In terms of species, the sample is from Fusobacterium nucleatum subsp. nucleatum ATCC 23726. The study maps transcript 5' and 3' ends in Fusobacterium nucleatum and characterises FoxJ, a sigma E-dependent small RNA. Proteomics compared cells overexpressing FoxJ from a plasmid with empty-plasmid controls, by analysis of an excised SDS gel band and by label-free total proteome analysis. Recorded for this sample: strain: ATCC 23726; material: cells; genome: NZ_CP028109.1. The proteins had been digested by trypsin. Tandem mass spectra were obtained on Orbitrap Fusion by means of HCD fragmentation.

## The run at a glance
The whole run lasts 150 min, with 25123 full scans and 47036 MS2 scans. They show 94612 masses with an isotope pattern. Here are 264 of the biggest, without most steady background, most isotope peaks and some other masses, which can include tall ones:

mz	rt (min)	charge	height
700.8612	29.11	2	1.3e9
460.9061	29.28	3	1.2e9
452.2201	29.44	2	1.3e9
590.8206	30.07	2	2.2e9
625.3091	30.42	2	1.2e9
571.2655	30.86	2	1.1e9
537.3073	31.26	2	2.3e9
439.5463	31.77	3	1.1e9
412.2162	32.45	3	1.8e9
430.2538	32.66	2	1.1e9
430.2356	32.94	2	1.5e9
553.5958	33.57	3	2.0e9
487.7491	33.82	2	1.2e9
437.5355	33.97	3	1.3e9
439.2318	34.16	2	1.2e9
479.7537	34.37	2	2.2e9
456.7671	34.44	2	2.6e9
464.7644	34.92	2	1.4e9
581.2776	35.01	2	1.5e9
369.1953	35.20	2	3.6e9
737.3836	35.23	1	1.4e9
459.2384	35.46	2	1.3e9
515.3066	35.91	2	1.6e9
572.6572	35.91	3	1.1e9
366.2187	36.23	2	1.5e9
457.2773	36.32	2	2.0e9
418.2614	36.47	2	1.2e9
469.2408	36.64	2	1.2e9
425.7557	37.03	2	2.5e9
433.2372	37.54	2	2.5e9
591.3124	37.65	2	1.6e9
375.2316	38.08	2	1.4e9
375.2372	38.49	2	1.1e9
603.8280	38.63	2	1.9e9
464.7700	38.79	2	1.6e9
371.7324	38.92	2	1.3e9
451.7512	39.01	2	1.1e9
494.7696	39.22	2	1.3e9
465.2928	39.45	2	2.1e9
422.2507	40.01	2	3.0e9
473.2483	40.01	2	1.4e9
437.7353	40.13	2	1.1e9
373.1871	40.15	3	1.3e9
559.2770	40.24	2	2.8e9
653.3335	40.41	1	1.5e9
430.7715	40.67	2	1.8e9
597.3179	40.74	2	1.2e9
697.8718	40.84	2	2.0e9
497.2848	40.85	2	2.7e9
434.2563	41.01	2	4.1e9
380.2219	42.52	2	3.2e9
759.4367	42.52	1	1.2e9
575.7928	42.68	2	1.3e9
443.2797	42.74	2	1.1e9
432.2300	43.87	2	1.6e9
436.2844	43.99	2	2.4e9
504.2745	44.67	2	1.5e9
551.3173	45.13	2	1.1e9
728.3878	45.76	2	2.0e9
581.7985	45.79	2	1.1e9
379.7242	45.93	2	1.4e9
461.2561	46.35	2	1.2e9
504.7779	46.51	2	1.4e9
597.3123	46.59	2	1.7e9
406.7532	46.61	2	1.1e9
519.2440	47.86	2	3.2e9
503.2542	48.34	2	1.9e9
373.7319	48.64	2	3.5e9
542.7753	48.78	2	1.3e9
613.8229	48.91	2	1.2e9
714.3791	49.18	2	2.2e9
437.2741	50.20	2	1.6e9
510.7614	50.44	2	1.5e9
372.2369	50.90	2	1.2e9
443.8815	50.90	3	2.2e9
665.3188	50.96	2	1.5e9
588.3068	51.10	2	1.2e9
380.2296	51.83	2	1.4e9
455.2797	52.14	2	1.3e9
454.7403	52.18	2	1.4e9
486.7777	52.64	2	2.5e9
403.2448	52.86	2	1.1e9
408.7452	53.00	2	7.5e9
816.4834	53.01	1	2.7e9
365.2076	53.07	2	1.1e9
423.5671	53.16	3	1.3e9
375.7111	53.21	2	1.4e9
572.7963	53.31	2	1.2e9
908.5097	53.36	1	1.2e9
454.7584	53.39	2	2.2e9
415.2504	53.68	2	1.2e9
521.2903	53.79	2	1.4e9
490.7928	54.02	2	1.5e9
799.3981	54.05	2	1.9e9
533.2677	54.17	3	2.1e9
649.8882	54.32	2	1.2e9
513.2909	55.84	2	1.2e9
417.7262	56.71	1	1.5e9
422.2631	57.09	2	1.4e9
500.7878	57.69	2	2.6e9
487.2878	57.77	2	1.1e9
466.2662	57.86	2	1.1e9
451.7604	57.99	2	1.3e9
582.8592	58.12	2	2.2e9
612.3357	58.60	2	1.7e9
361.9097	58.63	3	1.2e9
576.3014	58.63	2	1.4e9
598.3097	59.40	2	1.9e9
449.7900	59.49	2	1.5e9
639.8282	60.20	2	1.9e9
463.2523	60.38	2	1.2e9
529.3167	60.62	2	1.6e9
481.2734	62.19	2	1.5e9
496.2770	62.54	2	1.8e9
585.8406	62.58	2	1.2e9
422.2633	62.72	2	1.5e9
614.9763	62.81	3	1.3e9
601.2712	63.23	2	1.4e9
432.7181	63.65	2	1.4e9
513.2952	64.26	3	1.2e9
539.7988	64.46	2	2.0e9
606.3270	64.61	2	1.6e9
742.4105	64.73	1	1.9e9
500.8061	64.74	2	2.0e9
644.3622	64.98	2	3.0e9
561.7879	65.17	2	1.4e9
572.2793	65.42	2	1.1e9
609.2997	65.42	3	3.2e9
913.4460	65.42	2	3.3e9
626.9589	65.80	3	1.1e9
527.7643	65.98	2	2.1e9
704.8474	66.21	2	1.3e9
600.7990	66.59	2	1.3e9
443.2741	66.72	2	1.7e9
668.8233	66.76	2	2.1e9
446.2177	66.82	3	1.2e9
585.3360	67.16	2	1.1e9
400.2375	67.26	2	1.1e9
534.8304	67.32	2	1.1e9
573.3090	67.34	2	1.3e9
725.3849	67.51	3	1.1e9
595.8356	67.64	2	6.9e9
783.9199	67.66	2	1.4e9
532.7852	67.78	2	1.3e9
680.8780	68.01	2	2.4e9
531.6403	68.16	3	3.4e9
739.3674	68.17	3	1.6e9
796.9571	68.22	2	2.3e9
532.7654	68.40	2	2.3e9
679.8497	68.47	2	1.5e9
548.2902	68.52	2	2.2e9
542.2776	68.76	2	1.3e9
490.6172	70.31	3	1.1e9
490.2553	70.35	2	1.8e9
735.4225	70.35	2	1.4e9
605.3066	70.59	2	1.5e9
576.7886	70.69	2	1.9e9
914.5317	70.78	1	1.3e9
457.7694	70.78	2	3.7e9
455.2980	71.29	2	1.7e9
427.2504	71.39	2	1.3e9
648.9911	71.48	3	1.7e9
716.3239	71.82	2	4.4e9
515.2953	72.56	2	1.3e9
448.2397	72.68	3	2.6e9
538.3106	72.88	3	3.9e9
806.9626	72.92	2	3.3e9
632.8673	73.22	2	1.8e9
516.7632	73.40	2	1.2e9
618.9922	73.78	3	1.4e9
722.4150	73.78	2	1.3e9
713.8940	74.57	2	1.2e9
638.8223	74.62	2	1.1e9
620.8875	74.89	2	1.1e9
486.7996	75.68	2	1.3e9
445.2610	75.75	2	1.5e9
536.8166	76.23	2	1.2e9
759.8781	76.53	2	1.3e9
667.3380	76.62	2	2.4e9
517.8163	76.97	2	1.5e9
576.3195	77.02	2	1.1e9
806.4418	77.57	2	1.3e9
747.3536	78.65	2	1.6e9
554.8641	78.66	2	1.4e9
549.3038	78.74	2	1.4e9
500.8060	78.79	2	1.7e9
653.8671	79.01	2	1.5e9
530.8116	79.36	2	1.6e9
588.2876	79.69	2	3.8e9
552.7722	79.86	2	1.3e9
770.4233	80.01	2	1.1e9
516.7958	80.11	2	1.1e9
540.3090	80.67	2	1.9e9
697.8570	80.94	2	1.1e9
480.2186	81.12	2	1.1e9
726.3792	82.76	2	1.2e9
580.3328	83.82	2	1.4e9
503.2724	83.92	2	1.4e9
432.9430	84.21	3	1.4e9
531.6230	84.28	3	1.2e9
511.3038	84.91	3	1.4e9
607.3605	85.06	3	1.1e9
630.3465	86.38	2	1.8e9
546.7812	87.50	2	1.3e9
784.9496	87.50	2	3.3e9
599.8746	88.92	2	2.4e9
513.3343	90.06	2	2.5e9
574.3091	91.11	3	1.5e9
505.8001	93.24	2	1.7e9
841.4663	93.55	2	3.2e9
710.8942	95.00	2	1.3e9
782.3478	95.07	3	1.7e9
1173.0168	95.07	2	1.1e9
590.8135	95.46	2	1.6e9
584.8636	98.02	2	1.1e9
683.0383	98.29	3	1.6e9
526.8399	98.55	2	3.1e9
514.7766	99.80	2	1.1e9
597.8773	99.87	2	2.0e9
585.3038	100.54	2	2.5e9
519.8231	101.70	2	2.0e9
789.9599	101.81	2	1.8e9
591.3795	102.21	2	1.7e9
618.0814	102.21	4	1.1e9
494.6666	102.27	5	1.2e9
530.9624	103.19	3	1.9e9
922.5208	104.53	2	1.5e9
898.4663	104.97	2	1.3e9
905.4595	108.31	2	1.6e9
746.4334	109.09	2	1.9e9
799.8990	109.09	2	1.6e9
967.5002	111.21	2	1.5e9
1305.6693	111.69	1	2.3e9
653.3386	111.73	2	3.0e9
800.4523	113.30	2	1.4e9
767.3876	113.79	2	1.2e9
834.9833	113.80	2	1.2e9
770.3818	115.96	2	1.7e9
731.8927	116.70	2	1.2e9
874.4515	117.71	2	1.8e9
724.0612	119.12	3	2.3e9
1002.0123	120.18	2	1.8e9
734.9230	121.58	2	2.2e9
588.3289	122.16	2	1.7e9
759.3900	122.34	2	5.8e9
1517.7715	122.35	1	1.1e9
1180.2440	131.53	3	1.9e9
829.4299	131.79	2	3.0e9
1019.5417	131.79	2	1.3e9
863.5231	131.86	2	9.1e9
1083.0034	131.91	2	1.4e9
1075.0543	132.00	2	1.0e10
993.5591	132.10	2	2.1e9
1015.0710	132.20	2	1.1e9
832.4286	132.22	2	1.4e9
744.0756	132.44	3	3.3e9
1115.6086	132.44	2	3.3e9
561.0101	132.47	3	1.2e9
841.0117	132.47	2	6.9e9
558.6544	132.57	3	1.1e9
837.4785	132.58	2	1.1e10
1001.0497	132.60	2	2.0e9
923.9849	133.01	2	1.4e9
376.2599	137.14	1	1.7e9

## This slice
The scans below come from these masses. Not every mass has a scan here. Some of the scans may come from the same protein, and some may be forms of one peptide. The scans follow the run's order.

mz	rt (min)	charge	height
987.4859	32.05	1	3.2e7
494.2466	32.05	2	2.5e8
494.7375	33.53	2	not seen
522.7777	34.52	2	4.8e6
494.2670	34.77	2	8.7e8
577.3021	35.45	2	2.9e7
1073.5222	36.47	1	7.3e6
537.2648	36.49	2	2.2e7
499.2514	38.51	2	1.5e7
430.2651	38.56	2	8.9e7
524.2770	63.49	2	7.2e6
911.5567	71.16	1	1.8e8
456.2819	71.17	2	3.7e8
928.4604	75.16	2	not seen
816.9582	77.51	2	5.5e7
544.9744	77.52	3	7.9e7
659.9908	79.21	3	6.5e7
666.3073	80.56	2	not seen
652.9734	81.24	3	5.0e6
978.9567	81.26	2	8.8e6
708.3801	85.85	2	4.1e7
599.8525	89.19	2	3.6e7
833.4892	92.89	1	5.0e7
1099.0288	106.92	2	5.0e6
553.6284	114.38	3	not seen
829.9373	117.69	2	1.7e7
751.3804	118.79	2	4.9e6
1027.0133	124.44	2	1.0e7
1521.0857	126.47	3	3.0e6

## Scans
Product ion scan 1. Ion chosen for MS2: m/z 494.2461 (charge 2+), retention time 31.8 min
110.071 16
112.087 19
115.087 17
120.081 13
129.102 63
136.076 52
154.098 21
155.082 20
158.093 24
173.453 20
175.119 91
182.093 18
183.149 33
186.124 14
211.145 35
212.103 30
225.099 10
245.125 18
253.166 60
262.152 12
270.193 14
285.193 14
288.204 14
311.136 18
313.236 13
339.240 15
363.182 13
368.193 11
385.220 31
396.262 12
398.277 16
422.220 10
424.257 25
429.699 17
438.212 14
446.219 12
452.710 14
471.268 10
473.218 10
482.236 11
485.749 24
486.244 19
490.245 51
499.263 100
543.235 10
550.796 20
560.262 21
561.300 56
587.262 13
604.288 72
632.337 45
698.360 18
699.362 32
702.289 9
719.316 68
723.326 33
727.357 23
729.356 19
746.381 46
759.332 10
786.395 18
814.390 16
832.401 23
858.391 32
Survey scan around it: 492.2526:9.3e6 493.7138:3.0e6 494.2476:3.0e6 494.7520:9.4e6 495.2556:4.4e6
Ranking:
1. SGPNAGTRID [probable]
Protein: Pyridoxamine 5'-phosphate oxidase family protein (pdxH2, D5RCF9)
Peak labels: 112.087 [imm(R-NH3)], 385.220 [y3-H2O], 422.220 [y8^2+], 561.300 [y5], 632.337 [y6], 729.356 [y7-NH3], 746.381 [y7]

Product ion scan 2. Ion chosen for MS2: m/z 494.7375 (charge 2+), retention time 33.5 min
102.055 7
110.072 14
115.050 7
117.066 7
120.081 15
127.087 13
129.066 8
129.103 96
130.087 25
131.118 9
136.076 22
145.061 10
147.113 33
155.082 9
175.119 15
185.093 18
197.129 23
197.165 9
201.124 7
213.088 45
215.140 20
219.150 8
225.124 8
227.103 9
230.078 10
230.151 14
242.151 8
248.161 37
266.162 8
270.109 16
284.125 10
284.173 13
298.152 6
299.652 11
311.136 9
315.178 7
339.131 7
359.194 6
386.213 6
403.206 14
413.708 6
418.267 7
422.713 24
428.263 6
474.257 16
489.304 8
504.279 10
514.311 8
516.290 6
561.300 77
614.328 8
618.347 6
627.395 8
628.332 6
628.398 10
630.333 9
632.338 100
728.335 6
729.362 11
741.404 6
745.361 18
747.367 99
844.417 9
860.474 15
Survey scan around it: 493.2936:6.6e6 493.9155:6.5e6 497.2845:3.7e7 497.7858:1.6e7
Compared with scan 1, the neutral mass is about 0.98 Da heavier. The peaks in common include that scan's y5 and y6. Shifted by that mass, divided by the ion's charge: scan 1's y7 to 747.367, y8^2+ to 422.713.
Ranking:
1. SGPN[+0.9840]AGTRID [confident]
Protein: Pyridoxamine 5'-phosphate oxidase family protein (pdxH2, D5RCF9)
Peak labels: 117.066 [a2], 145.061 [b2], 270.109 [internal-GPN[+0.9840]], 284.125 [internal-PN[+0.9840]A], 315.178 [internal-GTR], 339.131 [b4-H2O], 386.213 [internal-AGTR], 413.708 [y8-H2O^2+], 422.713 [y8^2+], 428.263 [internal-GTRI], 504.279 [y4], 561.300 [y5], 614.328 [y6-H2O], 632.338 [y6], 747.367 [y7], 844.417 [y8]

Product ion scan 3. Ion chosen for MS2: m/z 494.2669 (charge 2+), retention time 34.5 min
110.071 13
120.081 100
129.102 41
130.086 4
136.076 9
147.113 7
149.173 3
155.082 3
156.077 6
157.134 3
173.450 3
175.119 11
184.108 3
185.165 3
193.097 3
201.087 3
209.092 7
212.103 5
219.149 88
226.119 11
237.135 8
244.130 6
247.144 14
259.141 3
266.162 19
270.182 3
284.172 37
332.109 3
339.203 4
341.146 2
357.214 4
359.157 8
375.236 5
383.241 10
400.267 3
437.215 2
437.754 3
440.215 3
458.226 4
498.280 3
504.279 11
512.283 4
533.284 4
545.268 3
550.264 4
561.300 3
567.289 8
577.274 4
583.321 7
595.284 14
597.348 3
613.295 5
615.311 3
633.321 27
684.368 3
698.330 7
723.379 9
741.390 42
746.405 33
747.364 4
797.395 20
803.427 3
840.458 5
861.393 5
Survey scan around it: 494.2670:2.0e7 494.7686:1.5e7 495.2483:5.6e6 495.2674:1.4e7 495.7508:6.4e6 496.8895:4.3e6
Ranking:
1. FVGTAEVHK [confident]
Protein: Pyridoxamine 5'-phosphate oxidase family protein (pdxH2, D5RCF9)
Peak labels: 110.071 [imm(H)], 120.081 [imm(F)], 129.102 [y1-H2O], 130.086 [y1-NH3], 147.113 [y1], 201.087 [internal-AE], 219.149 [a2], 237.135 [internal-VH], 247.144 [b2], 266.162 [y2-H2O], 284.172 [y2], 359.157 [internal-GTAE], 383.241 [y3], 437.215 [internal-AEVH], 512.283 [y4], 583.321 [y5], 684.368 [y6], 723.379 [y7-H2O], 741.390 [y7], 840.458 [y8]

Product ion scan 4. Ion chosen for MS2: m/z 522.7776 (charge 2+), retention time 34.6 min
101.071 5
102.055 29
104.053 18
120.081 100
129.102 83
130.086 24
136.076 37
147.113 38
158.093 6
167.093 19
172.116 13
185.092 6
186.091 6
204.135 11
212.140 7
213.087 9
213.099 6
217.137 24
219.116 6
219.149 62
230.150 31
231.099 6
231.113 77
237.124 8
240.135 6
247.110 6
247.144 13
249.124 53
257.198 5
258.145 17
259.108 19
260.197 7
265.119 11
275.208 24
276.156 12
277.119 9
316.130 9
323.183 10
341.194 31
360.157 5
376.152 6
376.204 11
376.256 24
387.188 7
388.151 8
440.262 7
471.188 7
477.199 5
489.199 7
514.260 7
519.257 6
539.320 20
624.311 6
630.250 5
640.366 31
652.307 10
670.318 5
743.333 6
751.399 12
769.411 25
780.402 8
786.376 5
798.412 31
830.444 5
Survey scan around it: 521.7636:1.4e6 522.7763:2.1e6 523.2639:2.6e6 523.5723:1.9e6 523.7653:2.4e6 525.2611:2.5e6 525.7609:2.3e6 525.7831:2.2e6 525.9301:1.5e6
Compared with scan 3, the neutral mass is about 57.02 Da heavier. The peaks in common include that scan's b2 and y1. Shifted by that mass: that scan's y2 to 341.194, y3 to 440.262, y7 to 798.412.
Ranking:
1. FVGTAEVH[+57.0215]K [possible]
Protein: Pyridoxamine 5'-phosphate oxidase family protein (pdxH2, D5RCF9), if the peptide is right
Peak labels: 102.055 [imm(E)], 120.081 [imm(F)], 129.102 [y1-H2O], 130.086 [y1-NH3], 147.113 [y1], 219.149 [a2], 240.135 [internal-VGT-H2O], 247.144 [b2], 258.145 [internal-VGT], 323.183 [y2-H2O], 341.194 [y2], 440.262 [y3], 514.260 [p-NH3^2+], 780.402 [y7-H2O], 798.412 [y7]

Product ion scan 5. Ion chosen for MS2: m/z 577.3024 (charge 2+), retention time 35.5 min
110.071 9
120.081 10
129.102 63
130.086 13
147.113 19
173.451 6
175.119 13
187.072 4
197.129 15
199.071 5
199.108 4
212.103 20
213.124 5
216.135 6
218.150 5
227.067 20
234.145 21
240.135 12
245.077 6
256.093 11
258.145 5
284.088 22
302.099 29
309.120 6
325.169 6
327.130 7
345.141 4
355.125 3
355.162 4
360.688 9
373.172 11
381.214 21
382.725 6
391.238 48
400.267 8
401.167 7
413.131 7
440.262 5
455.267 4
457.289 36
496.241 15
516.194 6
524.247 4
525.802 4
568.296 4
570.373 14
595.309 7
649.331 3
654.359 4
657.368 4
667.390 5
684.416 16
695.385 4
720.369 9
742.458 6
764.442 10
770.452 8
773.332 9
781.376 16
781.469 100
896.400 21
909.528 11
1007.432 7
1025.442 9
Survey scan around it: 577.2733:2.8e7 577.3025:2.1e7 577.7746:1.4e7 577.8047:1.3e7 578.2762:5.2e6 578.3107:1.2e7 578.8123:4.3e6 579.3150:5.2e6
Ranking:
1. EDGAPNIGPKR [confident]
Protein: Pyridoxamine 5'-phosphate oxidase family protein (pdxH2, D5RCF9)
Peak labels: 175.119 [y1], 212.103 [internal-PN], 227.067 [b2-H2O], 245.077 [b2], 284.088 [b3-H2O], 302.099 [b3], 355.125 [b4-H2O], 382.725 [y7-NH3^2+], 391.238 [y7^2+], 400.267 [y3], 440.262 [y4-NH3], 455.267 [y9^2+], 457.289 [y4], 568.296 [p-H2O^2+], 570.373 [y5], 667.390 [y6-NH3], 684.416 [y6], 764.442 [y7-NH3], 781.469 [y7], 909.528 [y9]

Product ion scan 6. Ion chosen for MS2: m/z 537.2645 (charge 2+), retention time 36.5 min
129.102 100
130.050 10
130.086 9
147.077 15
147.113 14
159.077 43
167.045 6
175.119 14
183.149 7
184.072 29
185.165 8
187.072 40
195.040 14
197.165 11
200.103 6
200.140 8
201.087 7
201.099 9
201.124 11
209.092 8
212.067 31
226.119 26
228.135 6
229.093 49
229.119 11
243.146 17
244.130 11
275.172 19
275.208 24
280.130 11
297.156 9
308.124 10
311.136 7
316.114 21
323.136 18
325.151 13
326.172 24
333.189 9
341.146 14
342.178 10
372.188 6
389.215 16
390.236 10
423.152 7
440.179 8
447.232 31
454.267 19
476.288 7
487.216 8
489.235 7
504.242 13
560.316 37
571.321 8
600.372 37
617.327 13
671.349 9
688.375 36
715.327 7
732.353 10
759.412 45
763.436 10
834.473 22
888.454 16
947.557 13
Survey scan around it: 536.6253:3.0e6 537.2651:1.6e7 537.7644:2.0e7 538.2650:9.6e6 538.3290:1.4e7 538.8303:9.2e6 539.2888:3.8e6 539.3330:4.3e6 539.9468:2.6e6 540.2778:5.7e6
Ranking:
1. NNLDIDNKQ [confident]
Protein: Transporter, small conductance mechanosensitive ion channel MscS family protein (HMPREF0397_0262, D5RAM7)
Peak labels: 130.050 [y1-NH3], 147.077 [y1], 201.099 [a2], 212.067 [b2-NH3], 229.093 [b2], 275.172 [y2], 325.151 [b3-NH3], 342.178 [b3], 372.188 [y3-NH3], 389.215 [y3], 440.179 [b4-NH3], 487.216 [y4-NH3], 504.242 [y4], 617.327 [y5], 715.327 [y6-NH3], 732.353 [y6]

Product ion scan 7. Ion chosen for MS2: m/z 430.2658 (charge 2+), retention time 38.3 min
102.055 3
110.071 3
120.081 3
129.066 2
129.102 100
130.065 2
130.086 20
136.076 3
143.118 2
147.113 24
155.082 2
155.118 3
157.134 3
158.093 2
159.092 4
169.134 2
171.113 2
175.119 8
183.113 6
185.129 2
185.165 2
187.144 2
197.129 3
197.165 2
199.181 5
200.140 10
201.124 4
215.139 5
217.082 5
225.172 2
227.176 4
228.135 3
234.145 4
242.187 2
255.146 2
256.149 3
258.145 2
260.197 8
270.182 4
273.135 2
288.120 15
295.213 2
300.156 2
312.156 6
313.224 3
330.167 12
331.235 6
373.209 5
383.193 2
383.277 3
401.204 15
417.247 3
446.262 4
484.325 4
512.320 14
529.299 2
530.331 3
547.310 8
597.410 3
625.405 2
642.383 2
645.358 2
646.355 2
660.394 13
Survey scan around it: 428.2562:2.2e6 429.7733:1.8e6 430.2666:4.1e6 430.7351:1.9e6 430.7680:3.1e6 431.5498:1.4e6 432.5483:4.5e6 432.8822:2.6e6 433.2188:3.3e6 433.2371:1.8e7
Ranking:
1. AKLTDAIK [confident]
Protein: Pyridoxamine 5'-phosphate oxidase family protein (pdxH2, D5RCF9)
Peak labels: 129.102 [y1-H2O], 130.086 [y1-NH3], 147.113 [y1], 183.113 [b2-NH3], 200.140 [b2], 242.187 [y2-H2O], 256.149 [b5-H2O^2+], 260.197 [y2], 288.120 [internal-TDA], 295.213 [b3-H2O], 300.156 [internal-DAI], 312.156 [internal-LTD-H2O], 313.224 [b3], 330.167 [internal-LTD], 331.235 [y3], 401.204 [internal-LTDA], 446.262 [y4], 529.299 [b5], 547.310 [y5], 642.383 [y6-H2O], 660.394 [y6]

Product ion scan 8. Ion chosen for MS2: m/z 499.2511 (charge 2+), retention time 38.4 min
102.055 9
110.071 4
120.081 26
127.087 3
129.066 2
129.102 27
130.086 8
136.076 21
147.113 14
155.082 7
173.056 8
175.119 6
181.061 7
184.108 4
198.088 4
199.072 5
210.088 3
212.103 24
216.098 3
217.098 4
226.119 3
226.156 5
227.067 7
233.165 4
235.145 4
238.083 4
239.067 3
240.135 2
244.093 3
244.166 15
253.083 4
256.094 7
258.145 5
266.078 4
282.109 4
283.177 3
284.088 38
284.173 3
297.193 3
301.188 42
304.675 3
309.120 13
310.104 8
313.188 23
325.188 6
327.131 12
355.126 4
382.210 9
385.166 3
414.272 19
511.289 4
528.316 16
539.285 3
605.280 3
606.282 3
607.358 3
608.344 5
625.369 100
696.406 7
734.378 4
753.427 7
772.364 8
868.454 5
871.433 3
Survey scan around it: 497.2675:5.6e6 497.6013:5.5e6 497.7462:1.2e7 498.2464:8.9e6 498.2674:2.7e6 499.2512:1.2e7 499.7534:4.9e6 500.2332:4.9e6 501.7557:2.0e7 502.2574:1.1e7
Relative to scan 5, the neutral mass is about 156.10 Da lighter. Shifted by that mass: scan 5's y3 to 244.166 (y2 here), y4 to 301.188 (y3 here), y5 to 414.272 (y4 here), y6 to 528.316 (y5 here), y7 to 625.369 (y6 here).
Ranking:
1. EDGAPNIGPK [confident]
Protein: Pyridoxamine 5'-phosphate oxidase family protein (pdxH2, D5RCF9)
Peak labels: 102.055 [a1], 127.087 [internal-GP-CO], 129.066 [internal-GA], 129.102 [y1-H2O], 130.086 [y1-NH3], 147.113 [y1], 155.082 [internal-GP], 173.056 [internal-DG], 184.108 [internal-PN-CO], 212.103 [internal-PN], 226.119 [internal-GAP], 226.156 [y2-H2O], 227.067 [b2-H2O], 244.093 [internal-DGA], 244.166 [y2], 283.177 [y3-H2O], 284.088 [b3-H2O], 301.188 [y3], 304.675 [y6-NH3^2+], 313.188 [y6^2+], 325.188 [internal-PNI], 355.126 [b4-H2O], 382.210 [internal-PNIG], 414.272 [y4], 511.289 [y5-NH3], 528.316 [y5], 608.344 [y6-NH3], 625.369 [y6], 696.406 [y7], 753.427 [y8], 868.454 [y9]

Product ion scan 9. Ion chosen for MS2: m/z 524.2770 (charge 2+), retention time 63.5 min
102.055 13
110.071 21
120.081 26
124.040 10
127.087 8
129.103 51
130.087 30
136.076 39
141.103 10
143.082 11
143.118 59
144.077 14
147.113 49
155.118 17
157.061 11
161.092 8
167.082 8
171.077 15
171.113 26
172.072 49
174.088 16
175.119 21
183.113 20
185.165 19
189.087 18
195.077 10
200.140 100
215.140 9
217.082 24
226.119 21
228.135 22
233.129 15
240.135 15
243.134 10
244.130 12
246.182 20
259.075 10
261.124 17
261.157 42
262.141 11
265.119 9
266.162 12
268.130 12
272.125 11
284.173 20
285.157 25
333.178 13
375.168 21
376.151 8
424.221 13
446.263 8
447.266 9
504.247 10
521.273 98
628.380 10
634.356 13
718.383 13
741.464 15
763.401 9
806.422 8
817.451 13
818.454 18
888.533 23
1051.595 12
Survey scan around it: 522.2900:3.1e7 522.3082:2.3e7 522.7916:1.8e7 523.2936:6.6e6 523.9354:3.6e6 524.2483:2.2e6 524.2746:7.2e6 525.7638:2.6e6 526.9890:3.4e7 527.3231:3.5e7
Ranking:
1. NGIEIPYNK [confident]
Protein: Transporter, small conductance mechanosensitive ion channel MscS family protein (HMPREF0397_0262, D5RAM7)
Peak labels: 102.055 [imm(E)], 129.103 [y1-H2O], 130.087 [y1-NH3], 136.076 [imm(Y)], 144.077 [a2], 147.113 [y1], 172.072 [b2], 244.130 [y2-NH3], 261.157 [y2], 268.130 [b3-NH3], 285.157 [b3], 375.168 [internal-PYN], 424.221 [y3], 504.247 [y4-NH3], 521.273 [y4], 634.356 [y5], 763.401 [y6]
Probable second peptide in the scan: NSTSEYFIRPEVK/3 at m/z 523.94, with 246.182 [y2], 628.380 [y5], 741.464 [y6], 888.533 [y7], 1051.595 [y8]

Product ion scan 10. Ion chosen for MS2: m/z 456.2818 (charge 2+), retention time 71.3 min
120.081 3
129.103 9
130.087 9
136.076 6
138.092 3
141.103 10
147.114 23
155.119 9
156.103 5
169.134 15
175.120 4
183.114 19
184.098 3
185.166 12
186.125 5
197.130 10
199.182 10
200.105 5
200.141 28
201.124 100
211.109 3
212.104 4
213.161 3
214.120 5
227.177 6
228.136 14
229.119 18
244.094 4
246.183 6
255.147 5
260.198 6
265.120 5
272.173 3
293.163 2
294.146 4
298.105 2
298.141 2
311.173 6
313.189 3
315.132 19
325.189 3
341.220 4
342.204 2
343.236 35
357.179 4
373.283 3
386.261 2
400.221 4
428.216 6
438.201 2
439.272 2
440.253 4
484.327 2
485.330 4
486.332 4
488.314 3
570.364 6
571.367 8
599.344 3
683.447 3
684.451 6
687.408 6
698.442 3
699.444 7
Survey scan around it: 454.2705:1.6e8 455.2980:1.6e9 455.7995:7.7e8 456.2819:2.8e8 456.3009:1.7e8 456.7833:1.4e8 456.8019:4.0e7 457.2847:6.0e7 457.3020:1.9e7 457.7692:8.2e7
Ranking:
1. DLILNPVK [probable]
Protein: Pyridoxamine 5'-phosphate oxidase family protein (pdxH2, D5RCF9)
Peak labels: 129.103 [y1-H2O], 130.087 [y1-NH3], 147.114 [y1], 201.124 [a2], 211.109 [b2-H2O], 229.119 [b2], 246.183 [y2], 311.173 [internal-NPV], 325.189 [internal-LNP], 341.220 [internal-ILN], 342.204 [b3], 343.236 [y3], 439.272 [y4-H2O], 440.253 [y4-NH3], 570.364 [y5], 683.447 [y6]

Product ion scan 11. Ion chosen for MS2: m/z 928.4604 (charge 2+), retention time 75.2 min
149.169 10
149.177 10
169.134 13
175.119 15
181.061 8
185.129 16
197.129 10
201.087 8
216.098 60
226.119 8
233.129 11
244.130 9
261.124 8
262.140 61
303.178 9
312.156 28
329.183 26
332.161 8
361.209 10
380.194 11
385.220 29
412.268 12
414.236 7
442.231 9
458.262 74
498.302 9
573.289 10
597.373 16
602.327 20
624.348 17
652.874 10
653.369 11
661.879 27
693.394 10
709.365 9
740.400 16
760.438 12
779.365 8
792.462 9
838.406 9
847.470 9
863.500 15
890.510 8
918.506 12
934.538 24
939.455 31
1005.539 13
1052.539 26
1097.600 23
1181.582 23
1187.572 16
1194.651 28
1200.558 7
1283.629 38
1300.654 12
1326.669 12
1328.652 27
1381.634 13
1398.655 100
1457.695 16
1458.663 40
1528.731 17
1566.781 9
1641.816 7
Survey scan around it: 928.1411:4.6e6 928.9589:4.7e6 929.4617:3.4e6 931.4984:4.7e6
Ranking:
1. RLDLVYSASYDDPVDK [confident]
Protein: Transporter, small conductance mechanosensitive ion channel MscS family protein (HMPREF0397_0262, D5RAM7)
Peak labels: 244.130 [y2-H2O], 262.140 [y2], 312.156 [internal-DPV], 361.209 [y3], 385.220 [b3], 458.262 [y4], 498.302 [b4], 573.289 [y5], 597.373 [b5], 760.438 [b6], 847.470 [b7], 890.510 [a8], 918.506 [b8], 1005.539 [b9], 1283.629 [b11], 1381.634 [b12-NH3], 1398.655 [b12]
Probable second peptide in the scan: SQLAEFEITEENYRK/2 at m/z 928.95, with 216.098 [b2], 329.183 [b3], 709.365 [y5], 838.406 [y6], 939.455 [y7], 1052.539 [y8], 1181.582 [y9], 1328.652 [y10], 1457.695 [y11], 1528.731 [y12], 1641.816 [y13]

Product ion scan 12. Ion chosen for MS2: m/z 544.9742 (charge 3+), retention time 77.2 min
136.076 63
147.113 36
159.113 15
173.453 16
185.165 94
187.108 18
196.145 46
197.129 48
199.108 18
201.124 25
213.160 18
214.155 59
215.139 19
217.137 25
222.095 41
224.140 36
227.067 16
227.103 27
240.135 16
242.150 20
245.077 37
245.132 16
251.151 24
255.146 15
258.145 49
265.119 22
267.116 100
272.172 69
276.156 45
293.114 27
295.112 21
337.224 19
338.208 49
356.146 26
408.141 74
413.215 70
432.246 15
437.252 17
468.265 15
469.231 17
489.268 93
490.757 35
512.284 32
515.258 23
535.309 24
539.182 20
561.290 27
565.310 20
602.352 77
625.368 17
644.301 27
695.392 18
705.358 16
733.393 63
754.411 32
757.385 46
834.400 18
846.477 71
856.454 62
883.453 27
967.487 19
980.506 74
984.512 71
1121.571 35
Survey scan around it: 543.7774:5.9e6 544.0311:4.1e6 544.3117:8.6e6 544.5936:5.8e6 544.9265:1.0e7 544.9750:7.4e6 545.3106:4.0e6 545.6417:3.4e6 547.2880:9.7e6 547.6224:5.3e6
Ranking:
1. VISVLHQVIENEPR [confident]
Protein: Transporter, small conductance mechanosensitive ion channel MscS family protein (HMPREF0397_0262, D5RAM7)
Peak labels: 185.165 [a2], 213.160 [b2], 255.146 [y2-NH3], 272.172 [y2], 437.252 [internal-SVLH], 515.258 [y4], 561.290 [y9^2+], 644.301 [y5], 757.385 [y6], 856.454 [y7], 967.487 [y8-NH3], 984.512 [y8], 1121.571 [y9]
Probable second peptide in the scan: MYEDIPEEIVHEK/3 at m/z 544.59, with 147.113 [y1], 276.156 [y2], 295.112 [b2], 413.215 [y3], 512.284 [y4], 539.182 [b4], 625.368 [y5], 754.411 [y6], 883.453 [y7], 980.506 [y8]

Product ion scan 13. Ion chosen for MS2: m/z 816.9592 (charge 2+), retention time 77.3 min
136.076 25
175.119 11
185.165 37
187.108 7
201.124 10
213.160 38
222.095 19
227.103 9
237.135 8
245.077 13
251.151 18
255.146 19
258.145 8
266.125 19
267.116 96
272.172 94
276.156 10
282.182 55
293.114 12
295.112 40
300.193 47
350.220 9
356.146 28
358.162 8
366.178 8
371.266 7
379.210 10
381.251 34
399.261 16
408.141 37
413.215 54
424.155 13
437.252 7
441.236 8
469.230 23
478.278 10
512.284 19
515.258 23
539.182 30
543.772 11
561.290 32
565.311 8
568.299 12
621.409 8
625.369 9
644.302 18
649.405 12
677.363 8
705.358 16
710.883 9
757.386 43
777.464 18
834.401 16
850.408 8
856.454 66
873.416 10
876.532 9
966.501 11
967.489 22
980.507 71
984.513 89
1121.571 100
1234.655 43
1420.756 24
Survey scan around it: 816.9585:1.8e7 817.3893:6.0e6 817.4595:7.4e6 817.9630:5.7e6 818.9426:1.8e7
Same neutral mass as scan 12, in a different charge state and at about the same time. Shared peaks include that scan's y2, y4, y5, y6, y7, y8, y9 and y9^2+.
Ranking:
1. VISVLHQVIENEPR [confident]
Protein: Transporter, small conductance mechanosensitive ion channel MscS family protein (HMPREF0397_0262, D5RAM7)
Peak labels: 175.119 [y1], 185.165 [a2], 187.108 [internal-SV], 201.124 [internal-IS], 213.160 [b2], 227.103 [internal-EP], 251.151 [internal-LH], 255.146 [y2-NH3], 266.125 [internal-HQ], 272.172 [y2], 282.182 [b3-H2O], 300.193 [b3], 350.220 [internal-VLH], 371.266 [a4], 379.210 [internal-LHQ], 381.251 [b4-H2O], 399.261 [b4], 437.252 [internal-SVLH], 478.278 [internal-VLHQ], 515.258 [y4], 561.290 [y9^2+], 621.409 [a6], 644.302 [y5], 649.405 [b6], 710.883 [y12^2+], 757.386 [y6], 777.464 [b7], 856.454 [y7], 876.532 [b8], 966.501 [y8-H2O], 967.489 [y8-NH3], 984.513 [y8], 1121.571 [y9], 1234.655 [y10], 1420.756 [y12]
Probable second peptide in the scan: MYEDIPEEIVHEK/2 at m/z 816.39, with 276.156 [y2], 295.112 [b2], 413.215 [y3], 424.155 [b3], 512.284 [y4], 539.182 [b4], 625.369 [y5], 980.507 [y8]

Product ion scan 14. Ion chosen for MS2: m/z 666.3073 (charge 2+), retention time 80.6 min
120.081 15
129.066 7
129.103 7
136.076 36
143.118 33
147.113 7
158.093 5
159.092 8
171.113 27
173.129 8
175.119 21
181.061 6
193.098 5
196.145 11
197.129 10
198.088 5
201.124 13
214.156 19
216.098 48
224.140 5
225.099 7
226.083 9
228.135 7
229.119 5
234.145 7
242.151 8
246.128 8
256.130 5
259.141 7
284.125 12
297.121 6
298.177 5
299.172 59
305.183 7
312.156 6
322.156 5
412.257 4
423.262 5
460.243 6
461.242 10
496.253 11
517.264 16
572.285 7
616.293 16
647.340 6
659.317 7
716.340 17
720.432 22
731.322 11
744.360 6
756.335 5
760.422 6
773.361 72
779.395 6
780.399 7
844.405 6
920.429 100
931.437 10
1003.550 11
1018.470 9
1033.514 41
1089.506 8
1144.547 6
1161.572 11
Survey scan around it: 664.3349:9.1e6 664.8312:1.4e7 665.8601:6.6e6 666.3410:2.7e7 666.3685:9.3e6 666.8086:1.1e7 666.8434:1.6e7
Ranking:
1. QNASSLDYMFR [confident]
Protein: Transporter, small conductance mechanosensitive ion channel MscS family protein (HMPREF0397_0262, D5RAM7)
Peak labels: 120.081 [imm(F)], 136.076 [imm(Y)], 158.093 [y1-NH3], 175.119 [y1], 225.099 [b2-H2O], 226.083 [b2-NH3], 297.121 [b3-NH3], 616.293 [y4], 731.322 [y5], 844.405 [y6], 931.437 [y7], 1018.470 [y8], 1089.506 [y9]
Probable second peptide in the scan: AVQIFGGYGYTR/2 at m/z 666.34, with 171.113 [b2], 299.172 [b3], 412.257 [b4], 496.253 [y4], 659.317 [y5], 716.340 [y6], 773.361 [y7], 920.429 [y8], 1033.514 [y9], 1161.572 [y10]

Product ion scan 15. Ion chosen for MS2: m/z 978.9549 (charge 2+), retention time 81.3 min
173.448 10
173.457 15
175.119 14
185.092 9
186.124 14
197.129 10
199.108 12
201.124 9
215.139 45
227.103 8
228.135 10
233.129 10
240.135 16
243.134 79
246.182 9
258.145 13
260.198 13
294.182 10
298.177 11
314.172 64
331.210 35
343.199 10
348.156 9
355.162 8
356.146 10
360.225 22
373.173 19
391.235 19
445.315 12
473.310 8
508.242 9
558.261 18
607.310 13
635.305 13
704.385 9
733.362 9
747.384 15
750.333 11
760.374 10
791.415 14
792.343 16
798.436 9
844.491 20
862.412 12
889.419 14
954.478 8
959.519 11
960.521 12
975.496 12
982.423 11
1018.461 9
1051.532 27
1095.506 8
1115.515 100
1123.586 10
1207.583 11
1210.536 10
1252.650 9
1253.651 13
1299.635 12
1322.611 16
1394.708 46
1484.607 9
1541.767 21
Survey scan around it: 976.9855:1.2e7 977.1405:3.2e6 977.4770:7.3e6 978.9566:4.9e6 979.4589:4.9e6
Ranking:
1. KEDYVDTMLDC[+57.0215]NINVK [confident]
Protein: Transporter, small conductance mechanosensitive ion channel MscS family protein (HMPREF0397_0262, D5RAM7)
Peak labels: 240.135 [b2-H2O], 246.182 [y2], 258.145 [b2], 343.199 [y3-NH3], 355.162 [b3-H2O], 356.146 [b3-NH3], 360.225 [y3], 373.173 [b3], 473.310 [y4], 607.310 [a5], 635.305 [b5], 747.384 [y6], 750.333 [b6], 862.412 [y7], 975.496 [y8], 982.423 [b8], 1095.506 [b9], 1207.583 [y10], 1210.536 [b10], 1322.611 [y11], 1484.607 [b12]

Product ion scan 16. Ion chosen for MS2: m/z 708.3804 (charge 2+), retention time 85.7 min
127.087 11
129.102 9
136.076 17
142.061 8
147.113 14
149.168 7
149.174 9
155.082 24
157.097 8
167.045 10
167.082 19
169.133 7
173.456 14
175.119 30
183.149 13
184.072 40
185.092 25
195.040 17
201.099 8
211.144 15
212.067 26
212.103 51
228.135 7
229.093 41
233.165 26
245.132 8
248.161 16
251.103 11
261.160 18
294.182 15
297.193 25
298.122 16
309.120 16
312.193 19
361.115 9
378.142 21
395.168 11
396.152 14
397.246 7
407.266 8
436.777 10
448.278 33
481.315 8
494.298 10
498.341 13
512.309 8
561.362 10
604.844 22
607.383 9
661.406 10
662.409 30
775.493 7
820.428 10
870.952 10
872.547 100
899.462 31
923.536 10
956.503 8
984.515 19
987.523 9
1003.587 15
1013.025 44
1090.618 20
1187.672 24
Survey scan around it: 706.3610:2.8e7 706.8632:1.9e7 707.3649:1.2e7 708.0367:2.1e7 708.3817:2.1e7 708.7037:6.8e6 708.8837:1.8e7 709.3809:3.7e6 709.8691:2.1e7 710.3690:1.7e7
Ranking:
1. NNPSMPITISLTK [confident]
Protein: Transporter, small conductance mechanosensitive ion channel MscS family protein (HMPREF0397_0262, D5RAM7)
Peak labels: 129.102 [y1-H2O], 147.113 [y1], 201.099 [a2], 212.067 [b2-NH3], 229.093 [b2], 248.161 [y2], 294.182 [internal-PIT-H2O], 309.120 [b3-NH3], 312.193 [internal-PIT], 395.168 [b4-H2O], 396.152 [b4-NH3], 436.777 [y8^2+], 448.278 [y4], 512.309 [internal-PITIS], 561.362 [y5], 662.409 [y6], 775.493 [y7], 872.547 [y8], 1003.587 [y9], 1090.618 [y10], 1187.672 [y11]

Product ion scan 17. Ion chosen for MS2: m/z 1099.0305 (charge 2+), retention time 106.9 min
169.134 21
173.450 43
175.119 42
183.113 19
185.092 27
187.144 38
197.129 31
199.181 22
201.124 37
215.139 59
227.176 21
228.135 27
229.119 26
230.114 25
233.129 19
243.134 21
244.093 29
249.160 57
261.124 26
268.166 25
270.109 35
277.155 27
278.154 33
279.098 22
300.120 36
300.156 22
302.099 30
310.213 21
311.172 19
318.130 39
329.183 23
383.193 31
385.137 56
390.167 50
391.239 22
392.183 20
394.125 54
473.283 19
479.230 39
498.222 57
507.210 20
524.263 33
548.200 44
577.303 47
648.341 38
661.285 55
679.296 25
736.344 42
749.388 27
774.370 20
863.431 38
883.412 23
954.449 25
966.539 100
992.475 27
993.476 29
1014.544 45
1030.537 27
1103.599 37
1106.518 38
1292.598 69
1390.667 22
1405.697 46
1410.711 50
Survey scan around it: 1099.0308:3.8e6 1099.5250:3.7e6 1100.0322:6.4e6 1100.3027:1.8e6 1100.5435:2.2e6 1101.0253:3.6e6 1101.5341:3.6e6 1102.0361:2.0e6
Ranking:
1. IYDDATLIWNENTAGEIMK [confident]
Protein: Pyridoxamine 5'-phosphate oxidase family protein (pdxH2, D5RCF9)
Peak labels: 230.114 [internal-TAG], 249.160 [a2], 261.124 [y2-NH3], 277.155 [b2], 278.154 [y2], 300.156 [internal-GEI], 302.099 [internal-DDA], 391.239 [y3], 392.183 [b3], 394.125 [internal-YDD], 507.210 [b4], 577.303 [y5], 648.341 [y6], 661.285 [b6-H2O], 679.296 [b6], 749.388 [y7], 774.370 [b7-H2O], 863.431 [y8], 992.475 [y9], 993.476 [y9 isotope], 1106.518 [y10], 1292.598 [y11]

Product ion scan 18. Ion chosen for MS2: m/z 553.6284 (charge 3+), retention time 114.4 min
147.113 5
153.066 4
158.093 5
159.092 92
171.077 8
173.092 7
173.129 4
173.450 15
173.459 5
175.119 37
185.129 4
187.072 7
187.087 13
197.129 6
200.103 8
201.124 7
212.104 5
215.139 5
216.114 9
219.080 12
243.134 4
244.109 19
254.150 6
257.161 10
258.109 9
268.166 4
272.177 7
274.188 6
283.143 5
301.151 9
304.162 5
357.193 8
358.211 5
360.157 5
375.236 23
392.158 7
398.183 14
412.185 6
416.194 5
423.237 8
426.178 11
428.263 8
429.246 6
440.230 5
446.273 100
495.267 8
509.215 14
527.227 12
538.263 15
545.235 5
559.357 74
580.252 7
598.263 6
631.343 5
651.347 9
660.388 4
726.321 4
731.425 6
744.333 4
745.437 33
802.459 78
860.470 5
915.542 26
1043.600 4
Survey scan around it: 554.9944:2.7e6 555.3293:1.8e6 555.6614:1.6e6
Ranking:
1. EGAWTAQLGWIATVR [confident]
Protein: Pyridoxamine 5'-phosphate oxidase family protein (pdxH2, D5RCF9)
Peak labels: 158.093 [y1-NH3], 159.092 [imm(W)], 173.092 [internal-TA], 173.129 [internal-TV-CO], 175.119 [y1], 185.129 [internal-IA], 187.072 [b2], 200.103 [internal-AQ], 201.124 [internal-TV], 216.114 [internal-GW-CO], 244.109 [internal-GW], 257.161 [y2-NH3], 258.109 [b3], 274.188 [y2], 283.143 [internal-TAQ-H2O], 301.151 [internal-TAQ], 357.193 [internal-LGW], 358.211 [y3-NH3], 375.236 [y3], 416.194 [internal-GAWT], 426.178 [b4-H2O], 428.263 [y4-H2O], 429.246 [y4-NH3], 446.273 [y4], 527.227 [b5-H2O], 545.235 [b5], 559.357 [y5], 598.263 [b6-H2O], 726.321 [b7-H2O], 744.333 [b7], 745.437 [y6], 802.459 [y7], 915.542 [y8], 1043.600 [y9]

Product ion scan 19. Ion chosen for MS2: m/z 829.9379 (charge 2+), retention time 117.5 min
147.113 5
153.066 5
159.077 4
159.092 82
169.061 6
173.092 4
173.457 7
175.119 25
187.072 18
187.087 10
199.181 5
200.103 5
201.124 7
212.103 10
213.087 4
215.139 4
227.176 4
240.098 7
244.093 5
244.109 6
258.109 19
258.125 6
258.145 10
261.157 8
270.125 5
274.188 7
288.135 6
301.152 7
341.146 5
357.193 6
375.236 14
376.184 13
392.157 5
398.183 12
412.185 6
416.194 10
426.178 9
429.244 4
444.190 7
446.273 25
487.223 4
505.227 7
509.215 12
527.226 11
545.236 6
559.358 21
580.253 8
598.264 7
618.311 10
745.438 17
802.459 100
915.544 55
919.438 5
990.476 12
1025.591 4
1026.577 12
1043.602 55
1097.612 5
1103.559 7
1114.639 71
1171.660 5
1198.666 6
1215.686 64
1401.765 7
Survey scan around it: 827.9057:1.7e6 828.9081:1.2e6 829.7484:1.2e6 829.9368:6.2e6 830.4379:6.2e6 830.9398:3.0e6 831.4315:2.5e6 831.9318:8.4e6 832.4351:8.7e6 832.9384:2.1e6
The same neutral mass as scan 18, at another charge, but 3 min later. Shared peaks include that scan's y2, y3, y4, y5, y6, y7, y8 and y9.
Ranking:
1. EGAWTAQLGWIATVR [confident]
Protein: Pyridoxamine 5'-phosphate oxidase family protein (pdxH2, D5RCF9)
Peak labels: 159.077 [a2], 159.092 [imm(W)], 169.061 [b2-H2O], 173.092 [internal-TA], 175.119 [y1], 187.072 [b2], 200.103 [internal-AQ], 201.124 [internal-TV], 240.098 [b3-H2O], 244.109 [internal-GW], 258.109 [b3], 258.125 [internal-AW], 270.125 [internal-WT-H2O], 274.188 [y2], 288.135 [internal-WT], 301.152 [internal-TAQ], 357.193 [internal-LGW], 375.236 [y3], 416.194 [a4], 426.178 [b4-H2O], 429.244 [y4-NH3], 444.190 [b4], 446.273 [y4], 527.226 [b5-H2O], 545.236 [b5], 559.358 [y5], 598.264 [b6-H2O], 745.438 [y6], 802.459 [y7], 915.544 [y8], 1025.591 [y9-H2O], 1026.577 [y9-NH3], 1043.602 [y9], 1097.612 [y10-NH3], 1114.639 [y10], 1198.666 [y11-NH3], 1215.686 [y11], 1401.765 [y12]

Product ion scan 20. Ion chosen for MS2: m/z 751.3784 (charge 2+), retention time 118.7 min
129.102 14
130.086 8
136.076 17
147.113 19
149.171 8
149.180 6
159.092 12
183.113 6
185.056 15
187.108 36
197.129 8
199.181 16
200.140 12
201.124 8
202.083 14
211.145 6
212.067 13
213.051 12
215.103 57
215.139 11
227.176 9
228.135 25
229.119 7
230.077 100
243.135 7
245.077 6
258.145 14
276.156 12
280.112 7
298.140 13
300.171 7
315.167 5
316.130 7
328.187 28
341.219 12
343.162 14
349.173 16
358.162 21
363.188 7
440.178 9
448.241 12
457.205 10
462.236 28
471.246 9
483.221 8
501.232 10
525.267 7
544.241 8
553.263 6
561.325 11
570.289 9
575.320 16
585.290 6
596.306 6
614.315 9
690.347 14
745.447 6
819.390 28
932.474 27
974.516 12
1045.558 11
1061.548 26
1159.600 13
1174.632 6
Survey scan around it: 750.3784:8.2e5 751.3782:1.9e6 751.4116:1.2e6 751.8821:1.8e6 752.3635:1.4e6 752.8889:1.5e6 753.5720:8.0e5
Ranking:
1. DNINLIEDLWEK [confident]
Protein: Acetyltransferase, GNAT family (HMPREF0397_0906, D5RCH1)
Peak labels: 129.102 [y1-H2O], 130.086 [y1-NH3], 147.113 [y1], 159.092 [imm(W)], 199.181 [internal-LI-CO], 200.140 [internal-NI-CO], 201.124 [internal-DL-CO], 202.083 [a2], 212.067 [b2-H2O], 213.051 [b2-NH3], 215.139 [internal-IE-CO], 227.176 [internal-LI], 228.135 [internal-NI], 229.119 [internal-DL], 230.077 [b2], 243.135 [internal-IE], 245.077 [internal-ED], 258.145 [y2-H2O], 276.156 [y2], 300.171 [internal-LW], 315.167 [a3], 316.130 [internal-WE], 341.219 [internal-INL], 343.162 [b3], 358.162 [internal-IED], 440.178 [b4-NH3], 457.205 [b4], 462.236 [y3], 471.246 [internal-LIED], 544.241 [internal-EDLW], 553.263 [b5-NH3], 570.289 [b5], 575.320 [y4], 690.347 [y5], 819.390 [y6], 932.474 [y7], 1045.558 [y8], 1159.600 [y9]
Probable second peptide in the scan: DVLLSGGDALLVSDK/2 at m/z 751.41, with 215.103 [b2], 328.187 [b3], 349.173 [y3], 448.241 [y4], 561.325 [y5], 745.447 [y7], 974.516 [y10], 1061.548 [y11], 1174.632 [y12]

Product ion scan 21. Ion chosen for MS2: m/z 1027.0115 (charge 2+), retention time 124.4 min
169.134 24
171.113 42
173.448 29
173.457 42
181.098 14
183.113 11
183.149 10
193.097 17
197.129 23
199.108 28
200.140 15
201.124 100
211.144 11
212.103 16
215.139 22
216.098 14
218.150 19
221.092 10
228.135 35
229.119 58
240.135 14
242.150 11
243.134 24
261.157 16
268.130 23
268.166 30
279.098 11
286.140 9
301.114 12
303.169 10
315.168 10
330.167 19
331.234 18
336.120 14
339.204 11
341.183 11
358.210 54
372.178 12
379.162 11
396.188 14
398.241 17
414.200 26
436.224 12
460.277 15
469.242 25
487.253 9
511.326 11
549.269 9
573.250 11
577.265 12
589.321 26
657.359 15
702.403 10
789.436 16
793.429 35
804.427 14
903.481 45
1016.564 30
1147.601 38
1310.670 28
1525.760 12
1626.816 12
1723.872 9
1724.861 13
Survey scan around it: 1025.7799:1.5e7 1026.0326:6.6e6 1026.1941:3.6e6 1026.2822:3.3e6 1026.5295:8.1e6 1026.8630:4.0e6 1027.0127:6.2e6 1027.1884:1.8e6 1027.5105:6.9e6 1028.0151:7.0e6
Ranking:
1. DITPTSQYMINSIEELAK [confident]
Protein: Periplasmic binding protein (hmuT, D5RA77)
Peak labels: 200.140 [y2-H2O], 201.124 [a2], 218.150 [y2], 229.119 [b2], 268.130 [internal-PTS-H2O], 286.140 [internal-PTS], 315.168 [internal-INS], 330.167 [b3], 331.234 [y3], 372.178 [internal-IEE], 379.162 [internal-SQY], 414.200 [internal-PTSQ], 460.277 [y4], 577.265 [internal-PTSQY], 589.321 [y5], 702.403 [y6], 789.436 [y7], 903.481 [y8], 1016.564 [y9], 1147.601 [y10], 1310.670 [y11], 1525.760 [y13], 1626.816 [y14], 1723.872 [y15], 1724.861 [y15 isotope]

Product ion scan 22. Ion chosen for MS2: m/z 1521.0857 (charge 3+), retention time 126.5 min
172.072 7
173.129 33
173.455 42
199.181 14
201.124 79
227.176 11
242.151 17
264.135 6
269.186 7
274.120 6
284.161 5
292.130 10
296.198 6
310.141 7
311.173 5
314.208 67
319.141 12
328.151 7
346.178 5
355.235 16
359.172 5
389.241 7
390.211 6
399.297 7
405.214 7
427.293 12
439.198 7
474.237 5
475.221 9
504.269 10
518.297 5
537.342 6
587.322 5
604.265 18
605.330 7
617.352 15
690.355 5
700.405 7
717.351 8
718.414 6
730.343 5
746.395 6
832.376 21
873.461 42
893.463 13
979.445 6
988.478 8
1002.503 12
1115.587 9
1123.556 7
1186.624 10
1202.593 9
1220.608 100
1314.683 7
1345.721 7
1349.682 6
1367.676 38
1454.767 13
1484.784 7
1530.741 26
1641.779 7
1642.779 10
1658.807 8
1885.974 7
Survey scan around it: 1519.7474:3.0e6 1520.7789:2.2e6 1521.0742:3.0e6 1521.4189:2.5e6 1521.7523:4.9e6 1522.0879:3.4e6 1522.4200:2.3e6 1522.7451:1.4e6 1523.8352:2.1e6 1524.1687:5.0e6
Ranking: no peptide assigned

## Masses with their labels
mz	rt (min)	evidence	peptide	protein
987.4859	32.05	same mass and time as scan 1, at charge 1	SGPNAGTRID	pdxH2
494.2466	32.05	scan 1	SGPNAGTRID	pdxH2
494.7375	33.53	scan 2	SGPN[+0.9840]AGTRID	pdxH2
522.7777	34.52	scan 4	FVGTAEVH[+57.0215]K (uncertain)	pdxH2, if the peptide is right
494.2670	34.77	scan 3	FVGTAEVHK	pdxH2
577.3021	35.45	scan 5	EDGAPNIGPKR	pdxH2
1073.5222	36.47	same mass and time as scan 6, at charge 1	NNLDIDNKQ	Transporter, small conductance mechanosensitive ion channel MscS family protein (D5RAM7)
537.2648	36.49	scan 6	NNLDIDNKQ	Transporter, small conductance mechanosensitive ion channel MscS family protein (D5RAM7)
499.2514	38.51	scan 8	EDGAPNIGPK	pdxH2
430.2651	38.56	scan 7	AKLTDAIK	pdxH2
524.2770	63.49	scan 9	NGIEIPYNK	Transporter, small conductance mechanosensitive ion channel MscS family protein (D5RAM7)
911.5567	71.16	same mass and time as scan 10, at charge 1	DLILNPVK	pdxH2
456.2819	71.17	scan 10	DLILNPVK	pdxH2
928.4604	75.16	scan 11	RLDLVYSASYDDPVDK	Transporter, small conductance mechanosensitive ion channel MscS family protein (D5RAM7)
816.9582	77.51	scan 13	VISVLHQVIENEPR	Transporter, small conductance mechanosensitive ion channel MscS family protein (D5RAM7)
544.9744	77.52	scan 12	VISVLHQVIENEPR	Transporter, small conductance mechanosensitive ion channel MscS family protein (D5RAM7)
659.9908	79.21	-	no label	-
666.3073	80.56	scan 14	QNASSLDYMFR	Transporter, small conductance mechanosensitive ion channel MscS family protein (D5RAM7)
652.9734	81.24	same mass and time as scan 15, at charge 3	KEDYVDTMLDC[+57.0215]NINVK	Transporter, small conductance mechanosensitive ion channel MscS family protein (D5RAM7)
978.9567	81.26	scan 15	KEDYVDTMLDC[+57.0215]NINVK	Transporter, small conductance mechanosensitive ion channel MscS family protein (D5RAM7)
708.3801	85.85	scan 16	NNPSMPITISLTK	Transporter, small conductance mechanosensitive ion channel MscS family protein (D5RAM7)
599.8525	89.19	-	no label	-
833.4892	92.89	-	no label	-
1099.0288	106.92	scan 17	IYDDATLIWNENTAGEIMK	pdxH2
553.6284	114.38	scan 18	EGAWTAQLGWIATVR	pdxH2
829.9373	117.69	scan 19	EGAWTAQLGWIATVR	pdxH2
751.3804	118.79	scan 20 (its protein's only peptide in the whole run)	DNINLIEDLWEK	Acetyltransferase, GNAT family (D5RCH1) (rests on one peptide)
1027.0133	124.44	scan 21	DITPTSQYMINSIEELAK	hmuT
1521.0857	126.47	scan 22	no label	-

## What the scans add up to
- Scans 1, 2, 3, 5, 7, 8, 10, 17, 18 and 19: 8 peptides of Pyridoxamine 5'-phosphate oxidase family protein (pdxH2, D5RCF9). These scans cover residues 2-43, 47-65, 88-96 and 131-140 of its 140 residues. Scan 4 may belong here too.
- Scans 6, 9, 11, 12, 13, 14, 15 and 16: 7 peptides of Transporter, small conductance mechanosensitive ion channel MscS family protein (HMPREF0397_0262, D5RAM7). These scans cover residues 184-213, 217-240, 245-260, 266-274 and 281-289 of its 289 residues.